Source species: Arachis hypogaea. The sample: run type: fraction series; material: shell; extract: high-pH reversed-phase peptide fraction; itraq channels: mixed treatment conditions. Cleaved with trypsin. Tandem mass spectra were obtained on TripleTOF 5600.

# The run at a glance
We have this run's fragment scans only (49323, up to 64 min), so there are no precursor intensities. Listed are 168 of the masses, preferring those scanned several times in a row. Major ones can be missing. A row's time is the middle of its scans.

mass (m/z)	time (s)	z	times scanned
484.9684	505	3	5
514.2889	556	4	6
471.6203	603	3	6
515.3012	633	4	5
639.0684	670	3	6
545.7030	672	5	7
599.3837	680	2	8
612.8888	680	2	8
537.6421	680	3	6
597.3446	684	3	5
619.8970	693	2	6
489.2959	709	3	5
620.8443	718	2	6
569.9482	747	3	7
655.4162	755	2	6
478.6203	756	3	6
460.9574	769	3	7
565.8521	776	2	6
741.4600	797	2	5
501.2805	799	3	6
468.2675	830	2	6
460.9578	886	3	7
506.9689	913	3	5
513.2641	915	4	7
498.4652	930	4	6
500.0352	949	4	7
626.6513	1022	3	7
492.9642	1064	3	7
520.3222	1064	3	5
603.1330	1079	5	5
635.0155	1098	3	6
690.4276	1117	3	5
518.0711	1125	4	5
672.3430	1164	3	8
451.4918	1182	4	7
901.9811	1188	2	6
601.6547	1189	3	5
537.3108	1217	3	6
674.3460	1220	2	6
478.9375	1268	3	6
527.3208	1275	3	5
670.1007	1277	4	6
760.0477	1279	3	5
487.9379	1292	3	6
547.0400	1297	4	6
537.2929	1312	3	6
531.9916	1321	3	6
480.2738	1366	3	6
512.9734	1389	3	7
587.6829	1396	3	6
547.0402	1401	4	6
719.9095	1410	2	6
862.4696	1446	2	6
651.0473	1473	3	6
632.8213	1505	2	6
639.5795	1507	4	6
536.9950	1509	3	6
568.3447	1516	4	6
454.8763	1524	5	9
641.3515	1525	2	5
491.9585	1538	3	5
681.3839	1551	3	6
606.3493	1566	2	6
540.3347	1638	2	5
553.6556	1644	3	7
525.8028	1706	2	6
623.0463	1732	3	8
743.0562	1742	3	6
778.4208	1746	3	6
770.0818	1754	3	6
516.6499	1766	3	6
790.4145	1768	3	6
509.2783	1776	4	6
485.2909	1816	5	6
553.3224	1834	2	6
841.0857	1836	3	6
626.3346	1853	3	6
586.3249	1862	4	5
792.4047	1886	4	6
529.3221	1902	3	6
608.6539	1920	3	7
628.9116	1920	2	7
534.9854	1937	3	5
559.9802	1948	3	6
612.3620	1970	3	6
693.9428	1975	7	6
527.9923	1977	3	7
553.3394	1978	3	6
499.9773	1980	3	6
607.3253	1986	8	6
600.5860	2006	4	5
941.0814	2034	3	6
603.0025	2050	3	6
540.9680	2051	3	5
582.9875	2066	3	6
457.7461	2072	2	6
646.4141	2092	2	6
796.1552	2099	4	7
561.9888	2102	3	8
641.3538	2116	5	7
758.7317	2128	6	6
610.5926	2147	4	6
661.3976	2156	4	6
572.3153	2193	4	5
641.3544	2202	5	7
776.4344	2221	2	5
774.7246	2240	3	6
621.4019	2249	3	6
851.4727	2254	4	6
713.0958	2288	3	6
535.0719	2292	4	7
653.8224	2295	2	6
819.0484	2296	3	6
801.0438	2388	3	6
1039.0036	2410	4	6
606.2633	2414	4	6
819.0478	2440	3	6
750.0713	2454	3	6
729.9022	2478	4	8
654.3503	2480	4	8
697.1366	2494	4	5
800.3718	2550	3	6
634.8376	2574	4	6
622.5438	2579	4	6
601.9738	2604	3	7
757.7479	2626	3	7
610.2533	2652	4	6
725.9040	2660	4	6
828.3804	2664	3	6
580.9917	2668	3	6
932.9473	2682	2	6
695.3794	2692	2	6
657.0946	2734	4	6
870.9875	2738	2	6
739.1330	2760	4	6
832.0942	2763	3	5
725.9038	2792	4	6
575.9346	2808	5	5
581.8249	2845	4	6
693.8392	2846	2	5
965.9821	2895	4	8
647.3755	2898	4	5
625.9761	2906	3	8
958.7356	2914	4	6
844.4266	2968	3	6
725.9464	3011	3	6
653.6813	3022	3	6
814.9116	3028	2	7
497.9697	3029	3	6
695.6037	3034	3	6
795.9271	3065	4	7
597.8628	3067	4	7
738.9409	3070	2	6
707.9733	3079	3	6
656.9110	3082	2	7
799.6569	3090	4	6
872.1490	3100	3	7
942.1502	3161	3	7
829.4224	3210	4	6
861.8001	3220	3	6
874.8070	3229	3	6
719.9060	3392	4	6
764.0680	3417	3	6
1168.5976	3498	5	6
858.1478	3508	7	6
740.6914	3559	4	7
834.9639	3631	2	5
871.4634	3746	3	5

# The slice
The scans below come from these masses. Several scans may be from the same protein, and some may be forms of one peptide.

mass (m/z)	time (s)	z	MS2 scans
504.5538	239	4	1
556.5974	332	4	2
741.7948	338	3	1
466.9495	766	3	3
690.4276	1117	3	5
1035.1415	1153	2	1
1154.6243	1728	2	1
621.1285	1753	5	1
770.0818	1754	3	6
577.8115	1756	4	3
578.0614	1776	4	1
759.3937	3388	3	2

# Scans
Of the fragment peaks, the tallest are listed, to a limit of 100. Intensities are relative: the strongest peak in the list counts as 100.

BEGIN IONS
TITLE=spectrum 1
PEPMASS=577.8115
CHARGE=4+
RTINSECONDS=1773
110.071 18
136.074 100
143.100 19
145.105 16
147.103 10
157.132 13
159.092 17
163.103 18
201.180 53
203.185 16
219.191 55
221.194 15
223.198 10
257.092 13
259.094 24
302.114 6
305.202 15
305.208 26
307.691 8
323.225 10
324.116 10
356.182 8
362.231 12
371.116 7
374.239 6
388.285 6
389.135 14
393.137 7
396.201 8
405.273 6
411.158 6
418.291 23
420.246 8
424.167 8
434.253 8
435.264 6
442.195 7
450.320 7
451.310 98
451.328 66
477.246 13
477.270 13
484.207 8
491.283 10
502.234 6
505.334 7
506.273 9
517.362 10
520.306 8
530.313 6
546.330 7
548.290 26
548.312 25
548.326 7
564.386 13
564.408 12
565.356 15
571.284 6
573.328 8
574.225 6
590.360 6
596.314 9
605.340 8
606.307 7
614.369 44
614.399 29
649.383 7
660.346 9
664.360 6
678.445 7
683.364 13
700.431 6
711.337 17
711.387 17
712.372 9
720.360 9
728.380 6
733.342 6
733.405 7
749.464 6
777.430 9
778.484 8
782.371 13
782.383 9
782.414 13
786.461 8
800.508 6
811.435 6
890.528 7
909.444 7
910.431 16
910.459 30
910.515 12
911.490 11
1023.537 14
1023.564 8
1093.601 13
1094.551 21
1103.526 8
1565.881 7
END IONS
Sequences that fit:
- [iTRAQ8plex]-GN[Deamidated]AYAQIAIGTDDVYK[iTRAQ8plex]	very likely, 95%
Protein: lactoylglutathione lyase (Ahy_A01g000788, A0A445EL39)
Annotated peaks:
451.310	y1
614.369	y2
307.691	y2(2+)
362.231	b1
477.270	b2
548.290	b3
782.414	b5
910.459	b6
1023.537	b7
1094.551	b8
811.435	y4-NH3
520.306	a3
136.074	imm Y

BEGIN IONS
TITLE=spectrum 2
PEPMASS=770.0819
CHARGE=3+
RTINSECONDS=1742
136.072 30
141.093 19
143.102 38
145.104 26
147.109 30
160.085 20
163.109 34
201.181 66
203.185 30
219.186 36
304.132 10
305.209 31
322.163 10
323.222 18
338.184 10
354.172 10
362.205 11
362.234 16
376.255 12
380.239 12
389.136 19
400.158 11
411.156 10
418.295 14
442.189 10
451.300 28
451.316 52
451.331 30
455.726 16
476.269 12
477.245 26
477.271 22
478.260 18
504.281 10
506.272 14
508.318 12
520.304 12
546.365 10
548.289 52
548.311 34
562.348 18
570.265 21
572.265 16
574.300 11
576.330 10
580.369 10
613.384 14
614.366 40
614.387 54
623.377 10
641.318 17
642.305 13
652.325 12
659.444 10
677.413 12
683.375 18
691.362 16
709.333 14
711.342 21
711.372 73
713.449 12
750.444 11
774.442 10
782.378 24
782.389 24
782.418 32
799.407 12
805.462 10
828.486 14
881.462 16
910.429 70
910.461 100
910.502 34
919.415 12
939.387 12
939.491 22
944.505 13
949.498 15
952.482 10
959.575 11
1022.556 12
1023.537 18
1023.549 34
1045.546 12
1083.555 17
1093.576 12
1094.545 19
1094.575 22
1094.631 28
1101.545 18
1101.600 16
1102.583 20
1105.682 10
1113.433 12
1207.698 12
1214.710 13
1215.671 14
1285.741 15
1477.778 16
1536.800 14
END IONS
The same neutral mass as scan 1, at another charge. Shared peaks include that scan's b1, b3, b6, b7, b8 and y1.
Sequences that fit:
- [iTRAQ8plex]-GN[Deamidated]AYAQIAIGTDDVYK[iTRAQ8plex]	very likely, 85%
Protein: lactoylglutathione lyase (Ahy_A01g000788, A0A445EL39)
Annotated peaks:
451.316	y1
614.387	y2
713.449	y3
828.486	y4
362.234	b1
548.289	b3
711.372	b4
782.389	b5
910.461	b6
1023.537	b7
1094.575	b8
1083.555	y7-H2O
520.304	a3

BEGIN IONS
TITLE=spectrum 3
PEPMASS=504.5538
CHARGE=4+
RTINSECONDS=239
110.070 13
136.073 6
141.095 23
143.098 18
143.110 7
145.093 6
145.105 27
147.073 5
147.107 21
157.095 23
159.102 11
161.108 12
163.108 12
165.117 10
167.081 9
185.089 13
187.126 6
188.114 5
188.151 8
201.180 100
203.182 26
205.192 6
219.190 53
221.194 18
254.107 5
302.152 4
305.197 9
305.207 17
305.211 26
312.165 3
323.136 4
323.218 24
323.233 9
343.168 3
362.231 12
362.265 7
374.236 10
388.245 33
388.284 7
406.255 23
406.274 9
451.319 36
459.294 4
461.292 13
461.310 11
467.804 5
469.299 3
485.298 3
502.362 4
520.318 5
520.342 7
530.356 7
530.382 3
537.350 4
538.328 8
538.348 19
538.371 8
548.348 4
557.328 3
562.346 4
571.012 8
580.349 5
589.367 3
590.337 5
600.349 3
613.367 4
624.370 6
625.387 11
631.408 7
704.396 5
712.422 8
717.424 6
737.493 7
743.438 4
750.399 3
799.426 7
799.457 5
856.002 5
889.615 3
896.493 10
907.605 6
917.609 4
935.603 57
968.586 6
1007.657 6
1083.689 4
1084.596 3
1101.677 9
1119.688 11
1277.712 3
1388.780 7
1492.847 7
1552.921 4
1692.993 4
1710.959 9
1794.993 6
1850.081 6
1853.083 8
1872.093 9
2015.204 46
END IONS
Sequences that fit:
- [iTRAQ8plex]-TPK[iTRAQ8plex]PSPSSSSK[iTRAQ8plex]	near certain, 99%
Protein: Agenet domain-containing protein (Ahy_B09g096273, A0A444XJI9)
Annotated peaks:
451.319	y1
538.348	y2
625.387	y3
712.422	y4
799.457	y5
896.493	y6
406.255	b1
935.603	b3
1119.688	b5
520.342	y2-H2O
485.298	b2-H2O
917.609	b3-H2O
1101.677	b5-H2O
907.605	a3
305.211	whole tag

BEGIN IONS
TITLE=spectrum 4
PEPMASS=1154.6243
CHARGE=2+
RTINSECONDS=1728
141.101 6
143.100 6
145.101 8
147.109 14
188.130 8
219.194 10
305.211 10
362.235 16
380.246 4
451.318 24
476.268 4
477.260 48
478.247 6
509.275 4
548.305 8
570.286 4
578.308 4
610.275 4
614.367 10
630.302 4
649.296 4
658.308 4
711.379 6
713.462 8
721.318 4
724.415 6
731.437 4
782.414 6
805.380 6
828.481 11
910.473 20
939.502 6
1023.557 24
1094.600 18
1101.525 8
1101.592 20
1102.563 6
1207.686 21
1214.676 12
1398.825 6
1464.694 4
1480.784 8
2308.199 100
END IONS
Same neutral mass as scan 2, at another charge and at about the same time. Recurring here: scan 2's b1, b4, b6, b7, y1, y3 and y4.
Sequences that fit:
- [iTRAQ8plex]-GN[Deamidated]AYAQIAIGTDDVYK[iTRAQ8plex]	near certain, 99%
Protein: lactoylglutathione lyase (Ahy_A01g000788, A0A445EL39)
Annotated peaks:
451.318	y1
713.462	y3
828.481	y4
1101.592	y7
1214.676	y8
1398.825	y10
362.235	b1
477.260	b2
548.305	b3
711.379	b4
782.414	b5
910.473	b6
1023.557	b7
1094.600	b8
1207.686	b9
1480.784	b12

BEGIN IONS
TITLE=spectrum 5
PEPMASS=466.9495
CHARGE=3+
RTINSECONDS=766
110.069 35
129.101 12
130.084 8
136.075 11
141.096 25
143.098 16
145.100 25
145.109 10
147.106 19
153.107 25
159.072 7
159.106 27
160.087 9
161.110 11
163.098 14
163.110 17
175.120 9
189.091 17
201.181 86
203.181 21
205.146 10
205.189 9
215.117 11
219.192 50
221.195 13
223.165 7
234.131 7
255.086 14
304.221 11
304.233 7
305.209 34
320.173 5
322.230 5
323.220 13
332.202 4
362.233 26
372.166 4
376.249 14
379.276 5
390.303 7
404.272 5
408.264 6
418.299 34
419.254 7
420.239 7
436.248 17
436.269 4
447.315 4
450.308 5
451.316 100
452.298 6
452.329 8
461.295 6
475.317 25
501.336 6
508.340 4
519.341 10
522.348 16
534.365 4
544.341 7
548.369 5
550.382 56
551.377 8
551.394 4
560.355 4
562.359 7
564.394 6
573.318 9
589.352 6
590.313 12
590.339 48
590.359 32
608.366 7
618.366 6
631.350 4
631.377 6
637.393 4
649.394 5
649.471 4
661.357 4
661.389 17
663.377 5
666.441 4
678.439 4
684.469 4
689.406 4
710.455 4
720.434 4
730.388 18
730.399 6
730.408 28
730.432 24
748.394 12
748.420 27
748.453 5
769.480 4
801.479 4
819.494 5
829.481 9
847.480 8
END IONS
Sequences that fit:
- [iTRAQ8plex]-GLSSLDAK[iTRAQ8plex]	very likely, 90%
Protein: Clustered mitochondria protein homolog (Ahy_A08g040321, A0A445BZL8)
Annotated peaks:
451.316	y1
522.348	y2
637.393	y3
419.254	y5(2+)
362.233	b1
475.317	b2
562.359	b3
649.394	b4
819.494	y5-H2O
544.341	b3-H2O
631.377	b4-H2O
447.315	a2
534.365	a3

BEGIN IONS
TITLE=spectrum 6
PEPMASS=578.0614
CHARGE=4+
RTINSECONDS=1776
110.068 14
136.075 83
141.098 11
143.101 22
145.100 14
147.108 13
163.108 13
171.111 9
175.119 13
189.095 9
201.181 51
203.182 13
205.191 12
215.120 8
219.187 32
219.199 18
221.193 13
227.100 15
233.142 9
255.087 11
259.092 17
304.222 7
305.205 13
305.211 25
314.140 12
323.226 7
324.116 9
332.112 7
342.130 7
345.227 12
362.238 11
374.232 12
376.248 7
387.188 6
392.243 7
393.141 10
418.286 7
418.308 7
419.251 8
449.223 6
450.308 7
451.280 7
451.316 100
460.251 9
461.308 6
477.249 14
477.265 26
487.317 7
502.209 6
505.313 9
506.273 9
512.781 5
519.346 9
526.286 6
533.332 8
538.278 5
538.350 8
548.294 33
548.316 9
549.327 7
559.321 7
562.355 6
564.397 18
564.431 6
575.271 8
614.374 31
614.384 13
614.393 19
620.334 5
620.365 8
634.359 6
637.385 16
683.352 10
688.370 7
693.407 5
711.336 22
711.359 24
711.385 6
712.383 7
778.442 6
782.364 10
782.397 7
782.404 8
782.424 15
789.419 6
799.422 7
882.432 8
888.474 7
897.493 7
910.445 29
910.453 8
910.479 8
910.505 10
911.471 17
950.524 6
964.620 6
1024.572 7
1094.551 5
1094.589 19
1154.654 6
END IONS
Sequences that fit:
- [iTRAQ8plex]-GN[Deamidated]AYAQIAIGTDDVYK[iTRAQ8plex] with an M+1 precursor	toss-up, 60%
Protein: lactoylglutathione lyase (Ahy_A01g000788, A0A445EL39), if the peptide is right
Annotated peaks:
451.316	y1
614.384	y2
362.238	b1
477.265	b2
548.294	b3
711.359	b4
782.397	b5
910.453	b6
1094.589	b8
387.188	IGTD internal
136.075	imm Y
305.211	whole tag

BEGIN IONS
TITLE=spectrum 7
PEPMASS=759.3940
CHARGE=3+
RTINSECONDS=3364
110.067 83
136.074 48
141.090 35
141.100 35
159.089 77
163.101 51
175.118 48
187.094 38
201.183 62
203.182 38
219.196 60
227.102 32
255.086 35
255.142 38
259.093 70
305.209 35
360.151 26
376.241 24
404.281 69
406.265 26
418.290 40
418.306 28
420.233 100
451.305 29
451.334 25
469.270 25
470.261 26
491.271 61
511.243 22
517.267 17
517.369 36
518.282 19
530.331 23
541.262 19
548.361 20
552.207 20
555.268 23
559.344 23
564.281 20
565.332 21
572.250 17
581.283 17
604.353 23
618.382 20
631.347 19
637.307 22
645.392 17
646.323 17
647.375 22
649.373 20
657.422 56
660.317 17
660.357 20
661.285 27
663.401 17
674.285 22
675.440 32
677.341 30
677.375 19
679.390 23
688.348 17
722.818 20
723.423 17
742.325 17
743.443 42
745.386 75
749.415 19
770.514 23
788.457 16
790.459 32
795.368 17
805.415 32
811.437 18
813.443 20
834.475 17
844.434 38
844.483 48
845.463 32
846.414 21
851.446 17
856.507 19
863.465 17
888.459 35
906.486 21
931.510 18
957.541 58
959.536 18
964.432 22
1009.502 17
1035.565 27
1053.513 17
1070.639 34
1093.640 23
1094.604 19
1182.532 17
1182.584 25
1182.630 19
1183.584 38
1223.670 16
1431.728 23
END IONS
Sequences that fit:
- [iTRAQ8plex]-DAWAGTFEHIVGELSSPR	very likely, 90%
Protein: Non-specific phospholipase C6 (Ahy_A08g041212, A0A445C207)
Annotated peaks:
175.118	y1
745.386	y7
957.541	y9
1094.604	y10
420.233	b1
491.271	b2
805.415	b5
1053.513	b7
1182.584	b8
660.317	b9(2+)
255.142	y2-NH3
470.261	y9-H2O(2+)
677.341	y12-NH3(2+)
888.459	b6-H2O
649.373	a3
159.089	imm W

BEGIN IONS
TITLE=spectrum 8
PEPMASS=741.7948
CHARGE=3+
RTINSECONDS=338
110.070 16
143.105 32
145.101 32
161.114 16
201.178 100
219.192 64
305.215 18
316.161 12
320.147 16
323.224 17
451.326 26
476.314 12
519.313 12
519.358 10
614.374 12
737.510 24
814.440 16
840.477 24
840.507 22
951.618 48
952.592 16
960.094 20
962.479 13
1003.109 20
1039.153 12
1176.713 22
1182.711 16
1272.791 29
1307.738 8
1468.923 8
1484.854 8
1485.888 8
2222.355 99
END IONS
Sequences that fit:
- [iTRAQ8plex]-K[iTRAQ8plex]VDK[iTRAQ8plex]PEYK[iTRAQ8plex]	very likely, 95%
Protein: lactoylglutathione lyase (Ahy_A01g000788, A0A445EL39)
Annotated peaks:
451.326	y1
614.374	y2
840.477	y4
1272.791	y5
737.510	b1
951.618	b3
476.314	b3(2+)
305.215	whole tag

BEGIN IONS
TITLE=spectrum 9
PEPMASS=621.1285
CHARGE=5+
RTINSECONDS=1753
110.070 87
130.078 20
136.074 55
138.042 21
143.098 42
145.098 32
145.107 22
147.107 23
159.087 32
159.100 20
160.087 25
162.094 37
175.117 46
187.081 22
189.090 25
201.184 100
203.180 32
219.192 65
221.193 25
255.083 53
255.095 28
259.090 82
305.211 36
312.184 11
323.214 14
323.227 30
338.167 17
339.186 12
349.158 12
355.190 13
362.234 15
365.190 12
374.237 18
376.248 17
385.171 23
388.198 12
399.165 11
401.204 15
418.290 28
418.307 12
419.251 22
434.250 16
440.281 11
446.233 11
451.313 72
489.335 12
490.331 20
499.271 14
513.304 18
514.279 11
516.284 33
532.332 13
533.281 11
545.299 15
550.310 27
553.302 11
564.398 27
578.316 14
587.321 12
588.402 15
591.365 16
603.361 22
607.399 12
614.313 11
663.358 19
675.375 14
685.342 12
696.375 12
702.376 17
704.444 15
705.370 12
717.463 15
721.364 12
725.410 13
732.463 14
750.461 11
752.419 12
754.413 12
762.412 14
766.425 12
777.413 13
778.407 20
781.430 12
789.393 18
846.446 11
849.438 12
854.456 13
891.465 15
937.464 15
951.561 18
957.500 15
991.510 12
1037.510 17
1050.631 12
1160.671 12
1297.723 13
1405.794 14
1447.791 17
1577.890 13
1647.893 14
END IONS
Sequences that fit: unidentified

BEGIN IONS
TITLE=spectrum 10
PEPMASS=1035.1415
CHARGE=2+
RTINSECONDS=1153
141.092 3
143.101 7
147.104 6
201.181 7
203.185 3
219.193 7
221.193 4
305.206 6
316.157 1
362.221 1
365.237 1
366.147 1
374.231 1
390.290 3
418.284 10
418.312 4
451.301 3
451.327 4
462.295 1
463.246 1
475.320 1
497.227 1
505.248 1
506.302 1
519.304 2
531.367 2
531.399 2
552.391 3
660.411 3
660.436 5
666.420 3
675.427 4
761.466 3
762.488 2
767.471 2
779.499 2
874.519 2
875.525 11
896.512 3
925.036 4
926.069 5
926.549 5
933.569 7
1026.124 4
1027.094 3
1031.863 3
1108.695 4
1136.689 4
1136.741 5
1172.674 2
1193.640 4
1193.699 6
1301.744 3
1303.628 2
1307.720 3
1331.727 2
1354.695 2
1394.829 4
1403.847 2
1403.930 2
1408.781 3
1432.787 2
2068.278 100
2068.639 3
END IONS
Sequences that fit:
- [iTRAQ8plex]-ITRPPGPIPGINTK[iTRAQ8plex]	very likely, 90%
Protein: lactoylglutathione lyase (Ahy_A01g000788, A0A445EL39)
Annotated peaks:
451.327	y1
666.420	y3
779.499	y4
933.569	y6
1394.829	y11
1136.689	b8
1403.847	b11
767.471	y12-NH3(2+)
1026.124	precursor-H2O(2+)

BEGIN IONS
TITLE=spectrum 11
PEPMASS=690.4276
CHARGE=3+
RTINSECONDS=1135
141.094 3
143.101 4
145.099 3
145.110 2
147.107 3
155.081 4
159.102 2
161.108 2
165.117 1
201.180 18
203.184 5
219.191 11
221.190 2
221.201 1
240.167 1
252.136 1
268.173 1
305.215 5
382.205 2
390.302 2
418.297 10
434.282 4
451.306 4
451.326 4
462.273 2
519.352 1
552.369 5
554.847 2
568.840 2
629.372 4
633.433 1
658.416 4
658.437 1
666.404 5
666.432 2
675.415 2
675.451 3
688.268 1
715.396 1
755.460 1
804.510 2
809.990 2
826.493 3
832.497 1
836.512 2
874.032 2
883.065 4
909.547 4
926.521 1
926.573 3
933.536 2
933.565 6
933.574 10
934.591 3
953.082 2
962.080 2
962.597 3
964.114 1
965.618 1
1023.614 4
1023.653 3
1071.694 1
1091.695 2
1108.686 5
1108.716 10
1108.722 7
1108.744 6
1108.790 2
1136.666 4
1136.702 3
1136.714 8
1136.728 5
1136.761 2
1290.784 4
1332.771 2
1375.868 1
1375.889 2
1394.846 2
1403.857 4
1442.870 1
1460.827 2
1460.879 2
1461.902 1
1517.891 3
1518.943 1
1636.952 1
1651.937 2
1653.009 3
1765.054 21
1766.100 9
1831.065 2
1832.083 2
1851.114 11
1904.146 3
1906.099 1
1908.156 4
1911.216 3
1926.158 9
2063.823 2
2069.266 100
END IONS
Same neutral mass as scan 10, at another charge and at about the same time. Shared peaks include scan 10's b8, b11, y1, y6 and y11.
Sequences that fit:
- [iTRAQ8plex]-ITRPPGPIPGINTK[iTRAQ8plex]	near certain, 99%
Protein: lactoylglutathione lyase (Ahy_A01g000788, A0A445EL39)
Annotated peaks:
451.326	y1
552.369	y2
666.404	y3
836.512	y5
933.565	y6
1394.846	y11
826.493	y13(2+)
418.297	b1
519.352	b2
675.451	b3
926.573	b6
1023.614	b7
1136.714	b8
1290.784	b10
1403.857	b11
1517.891	b12
809.990	b13(2+)
268.173	y2-NH3(2+)
658.416	b3-NH3
755.460	b4-NH3
909.547	b6-NH3
390.302	a1
1108.716	a8
1375.868	a11
2069.266	precursor
305.215	whole tag

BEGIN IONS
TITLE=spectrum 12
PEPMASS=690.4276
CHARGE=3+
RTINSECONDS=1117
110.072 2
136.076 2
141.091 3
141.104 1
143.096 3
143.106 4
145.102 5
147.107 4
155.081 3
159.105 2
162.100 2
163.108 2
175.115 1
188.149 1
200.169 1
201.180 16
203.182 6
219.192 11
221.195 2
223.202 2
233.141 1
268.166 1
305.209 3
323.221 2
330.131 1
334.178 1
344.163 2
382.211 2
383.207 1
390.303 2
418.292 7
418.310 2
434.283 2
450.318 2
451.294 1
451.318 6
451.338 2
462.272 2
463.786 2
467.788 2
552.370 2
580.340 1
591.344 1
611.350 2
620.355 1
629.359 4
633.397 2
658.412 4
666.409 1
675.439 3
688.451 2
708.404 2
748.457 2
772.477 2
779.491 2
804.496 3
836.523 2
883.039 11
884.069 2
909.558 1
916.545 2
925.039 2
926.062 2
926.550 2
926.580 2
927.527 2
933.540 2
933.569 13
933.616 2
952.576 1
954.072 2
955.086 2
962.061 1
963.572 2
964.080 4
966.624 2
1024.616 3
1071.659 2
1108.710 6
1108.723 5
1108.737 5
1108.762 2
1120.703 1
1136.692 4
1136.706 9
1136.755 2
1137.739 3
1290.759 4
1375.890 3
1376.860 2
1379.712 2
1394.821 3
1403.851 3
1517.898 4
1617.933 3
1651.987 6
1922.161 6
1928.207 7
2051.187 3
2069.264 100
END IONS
Same precursor as scan 11 and at about the same time. Shared peaks include that scan's b11, b12, y1, y2, y3, y5, y6 and y11.
Sequences that fit:
- [iTRAQ8plex]-ITRPPGPIPGINTK[iTRAQ8plex]	near certain, 99%
Protein: lactoylglutathione lyase (Ahy_A01g000788, A0A445EL39)
Annotated peaks:
451.318	y1
552.370	y2
666.409	y3
779.491	y4
836.523	y5
933.569	y6
1394.821	y11
1651.987	y13
418.292	b1
675.439	b3
926.580	b6
463.786	b6(2+)
1136.706	b8
1290.759	b10
1403.851	b11
1517.898	b12
434.283	y1-NH3
916.545	y6-NH3
658.412	b3-NH3
909.558	b6-NH3
390.303	a1
1108.710	a8
2069.264	precursor
268.166	GPI internal
382.211	PGIN internal
462.272	PPGPI internal
305.209	whole tag

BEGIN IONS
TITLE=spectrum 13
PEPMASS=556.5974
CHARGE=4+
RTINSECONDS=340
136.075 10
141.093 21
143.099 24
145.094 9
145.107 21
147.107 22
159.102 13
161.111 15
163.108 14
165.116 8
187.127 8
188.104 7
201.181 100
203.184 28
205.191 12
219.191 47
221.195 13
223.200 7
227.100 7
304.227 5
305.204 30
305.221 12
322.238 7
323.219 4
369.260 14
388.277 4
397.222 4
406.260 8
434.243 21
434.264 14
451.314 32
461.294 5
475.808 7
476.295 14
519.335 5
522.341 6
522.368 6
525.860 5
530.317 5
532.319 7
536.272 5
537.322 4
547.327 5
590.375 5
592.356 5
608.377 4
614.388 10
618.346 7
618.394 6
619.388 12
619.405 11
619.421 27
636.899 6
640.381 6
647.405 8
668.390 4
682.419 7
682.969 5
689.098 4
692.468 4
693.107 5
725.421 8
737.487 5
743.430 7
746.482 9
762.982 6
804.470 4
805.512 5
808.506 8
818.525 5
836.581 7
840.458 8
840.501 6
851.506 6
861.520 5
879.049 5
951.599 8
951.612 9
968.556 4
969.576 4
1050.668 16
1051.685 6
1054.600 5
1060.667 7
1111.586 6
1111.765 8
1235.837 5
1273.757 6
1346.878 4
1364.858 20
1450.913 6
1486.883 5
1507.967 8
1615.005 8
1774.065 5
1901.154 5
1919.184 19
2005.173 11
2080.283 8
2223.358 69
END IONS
The same neutral mass as scan 8, in a different charge state and at about the same time. Recurring here: that scan's b3, y1 and y2.
Sequences that fit:
- [iTRAQ8plex]-K[iTRAQ8plex]VDK[iTRAQ8plex]PEYK[iTRAQ8plex]	very likely, 90%
Protein: lactoylglutathione lyase (Ahy_A01g000788, A0A445EL39)
Annotated peaks:
451.314	y1
614.388	y2
743.430	y3
636.899	y5(2+)
1486.883	y7
369.260	b1(2+)
836.581	b2
951.612	b3
692.468	b4(2+)
805.512	b6(2+)
725.421	y3-H2O
136.075	imm Y

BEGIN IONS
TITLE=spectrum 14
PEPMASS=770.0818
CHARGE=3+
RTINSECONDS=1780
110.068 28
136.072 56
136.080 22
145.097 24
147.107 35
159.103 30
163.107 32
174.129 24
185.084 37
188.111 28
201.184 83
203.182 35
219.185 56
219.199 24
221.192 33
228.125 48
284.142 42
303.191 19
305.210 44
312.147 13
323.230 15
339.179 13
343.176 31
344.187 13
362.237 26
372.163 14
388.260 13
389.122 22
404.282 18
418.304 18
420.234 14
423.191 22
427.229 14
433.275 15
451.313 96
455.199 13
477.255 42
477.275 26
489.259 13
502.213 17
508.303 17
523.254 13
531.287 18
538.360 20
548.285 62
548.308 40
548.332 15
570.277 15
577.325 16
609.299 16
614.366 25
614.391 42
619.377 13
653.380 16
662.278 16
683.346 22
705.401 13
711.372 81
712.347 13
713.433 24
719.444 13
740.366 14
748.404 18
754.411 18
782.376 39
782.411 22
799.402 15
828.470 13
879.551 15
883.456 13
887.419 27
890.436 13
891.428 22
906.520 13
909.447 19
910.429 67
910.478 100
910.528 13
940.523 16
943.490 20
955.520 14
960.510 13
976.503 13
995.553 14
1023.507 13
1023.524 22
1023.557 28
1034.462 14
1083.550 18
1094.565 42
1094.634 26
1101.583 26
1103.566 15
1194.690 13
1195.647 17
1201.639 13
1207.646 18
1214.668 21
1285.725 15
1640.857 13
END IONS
The same precursor as scan 2. Recurring here: scan 2's b1, b4, b6, b7, b8, y1, y2 and y4.
Sequences that fit:
- [iTRAQ8plex]-GN[Deamidated]AYAQIAIGTDDVYK[iTRAQ8plex]	very likely, 95%
Protein: lactoylglutathione lyase (Ahy_A01g000788, A0A445EL39)
Annotated peaks:
451.313	y1
614.391	y2
828.470	y4
943.490	y5
1101.583	y7
1214.668	y8
1285.725	y9
362.237	b1
477.255	b2
548.308	b3
711.372	b4
782.411	b5
910.478	b6
1023.557	b7
1094.565	b8
1207.646	b9
1083.550	y7-H2O
754.411	a5
995.553	a7
136.080	imm Y

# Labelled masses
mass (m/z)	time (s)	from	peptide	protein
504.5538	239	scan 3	[iTRAQ8plex]-TPK[iTRAQ8plex]PSPSSSSK[iTRAQ8plex]	Agenet domain-containing protein (A0A444XJI9)
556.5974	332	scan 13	[iTRAQ8plex]-K[iTRAQ8plex]VDK[iTRAQ8plex]PEYK[iTRAQ8plex]	lactoylglutathione lyase (A0A445EL39)
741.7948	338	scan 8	[iTRAQ8plex]-K[iTRAQ8plex]VDK[iTRAQ8plex]PEYK[iTRAQ8plex]	lactoylglutathione lyase (A0A445EL39)
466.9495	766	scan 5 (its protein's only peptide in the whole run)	[iTRAQ8plex]-GLSSLDAK[iTRAQ8plex]	Clustered mitochondria protein homolog (A0A445BZL8) (rests on one peptide)
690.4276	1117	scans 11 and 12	[iTRAQ8plex]-ITRPPGPIPGINTK[iTRAQ8plex]	lactoylglutathione lyase (A0A445EL39)
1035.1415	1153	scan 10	[iTRAQ8plex]-ITRPPGPIPGINTK[iTRAQ8plex]	lactoylglutathione lyase (A0A445EL39)
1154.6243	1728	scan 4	[iTRAQ8plex]-GN[Deamidated]AYAQIAIGTDDVYK[iTRAQ8plex]	lactoylglutathione lyase (A0A445EL39)
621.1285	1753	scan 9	unassigned	-
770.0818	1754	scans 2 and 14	[iTRAQ8plex]-GN[Deamidated]AYAQIAIGTDDVYK[iTRAQ8plex]	lactoylglutathione lyase (A0A445EL39)
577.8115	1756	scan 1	[iTRAQ8plex]-GN[Deamidated]AYAQIAIGTDDVYK[iTRAQ8plex]	lactoylglutathione lyase (A0A445EL39)
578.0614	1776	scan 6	[iTRAQ8plex]-GN[Deamidated]AYAQIAIGTDDVYK[iTRAQ8plex] with an M+1 precursor (uncertain)	lactoylglutathione lyase (A0A445EL39), if the peptide is right
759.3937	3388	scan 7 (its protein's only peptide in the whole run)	[iTRAQ8plex]-DAWAGTFEHIVGELSSPR	Non-specific phospholipase C6 (A0A445C207) (rests on one peptide)

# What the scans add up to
- Scans 1, 2, 4, 8, 10, 11, 12, 13 and 14: 3 peptides of lactoylglutathione lyase (Ahy_A01g000788, A0A445EL39). These scans cover residues 173-180, 211-226 and 242-255 of its 280 residues. Scan 6 may belong here too.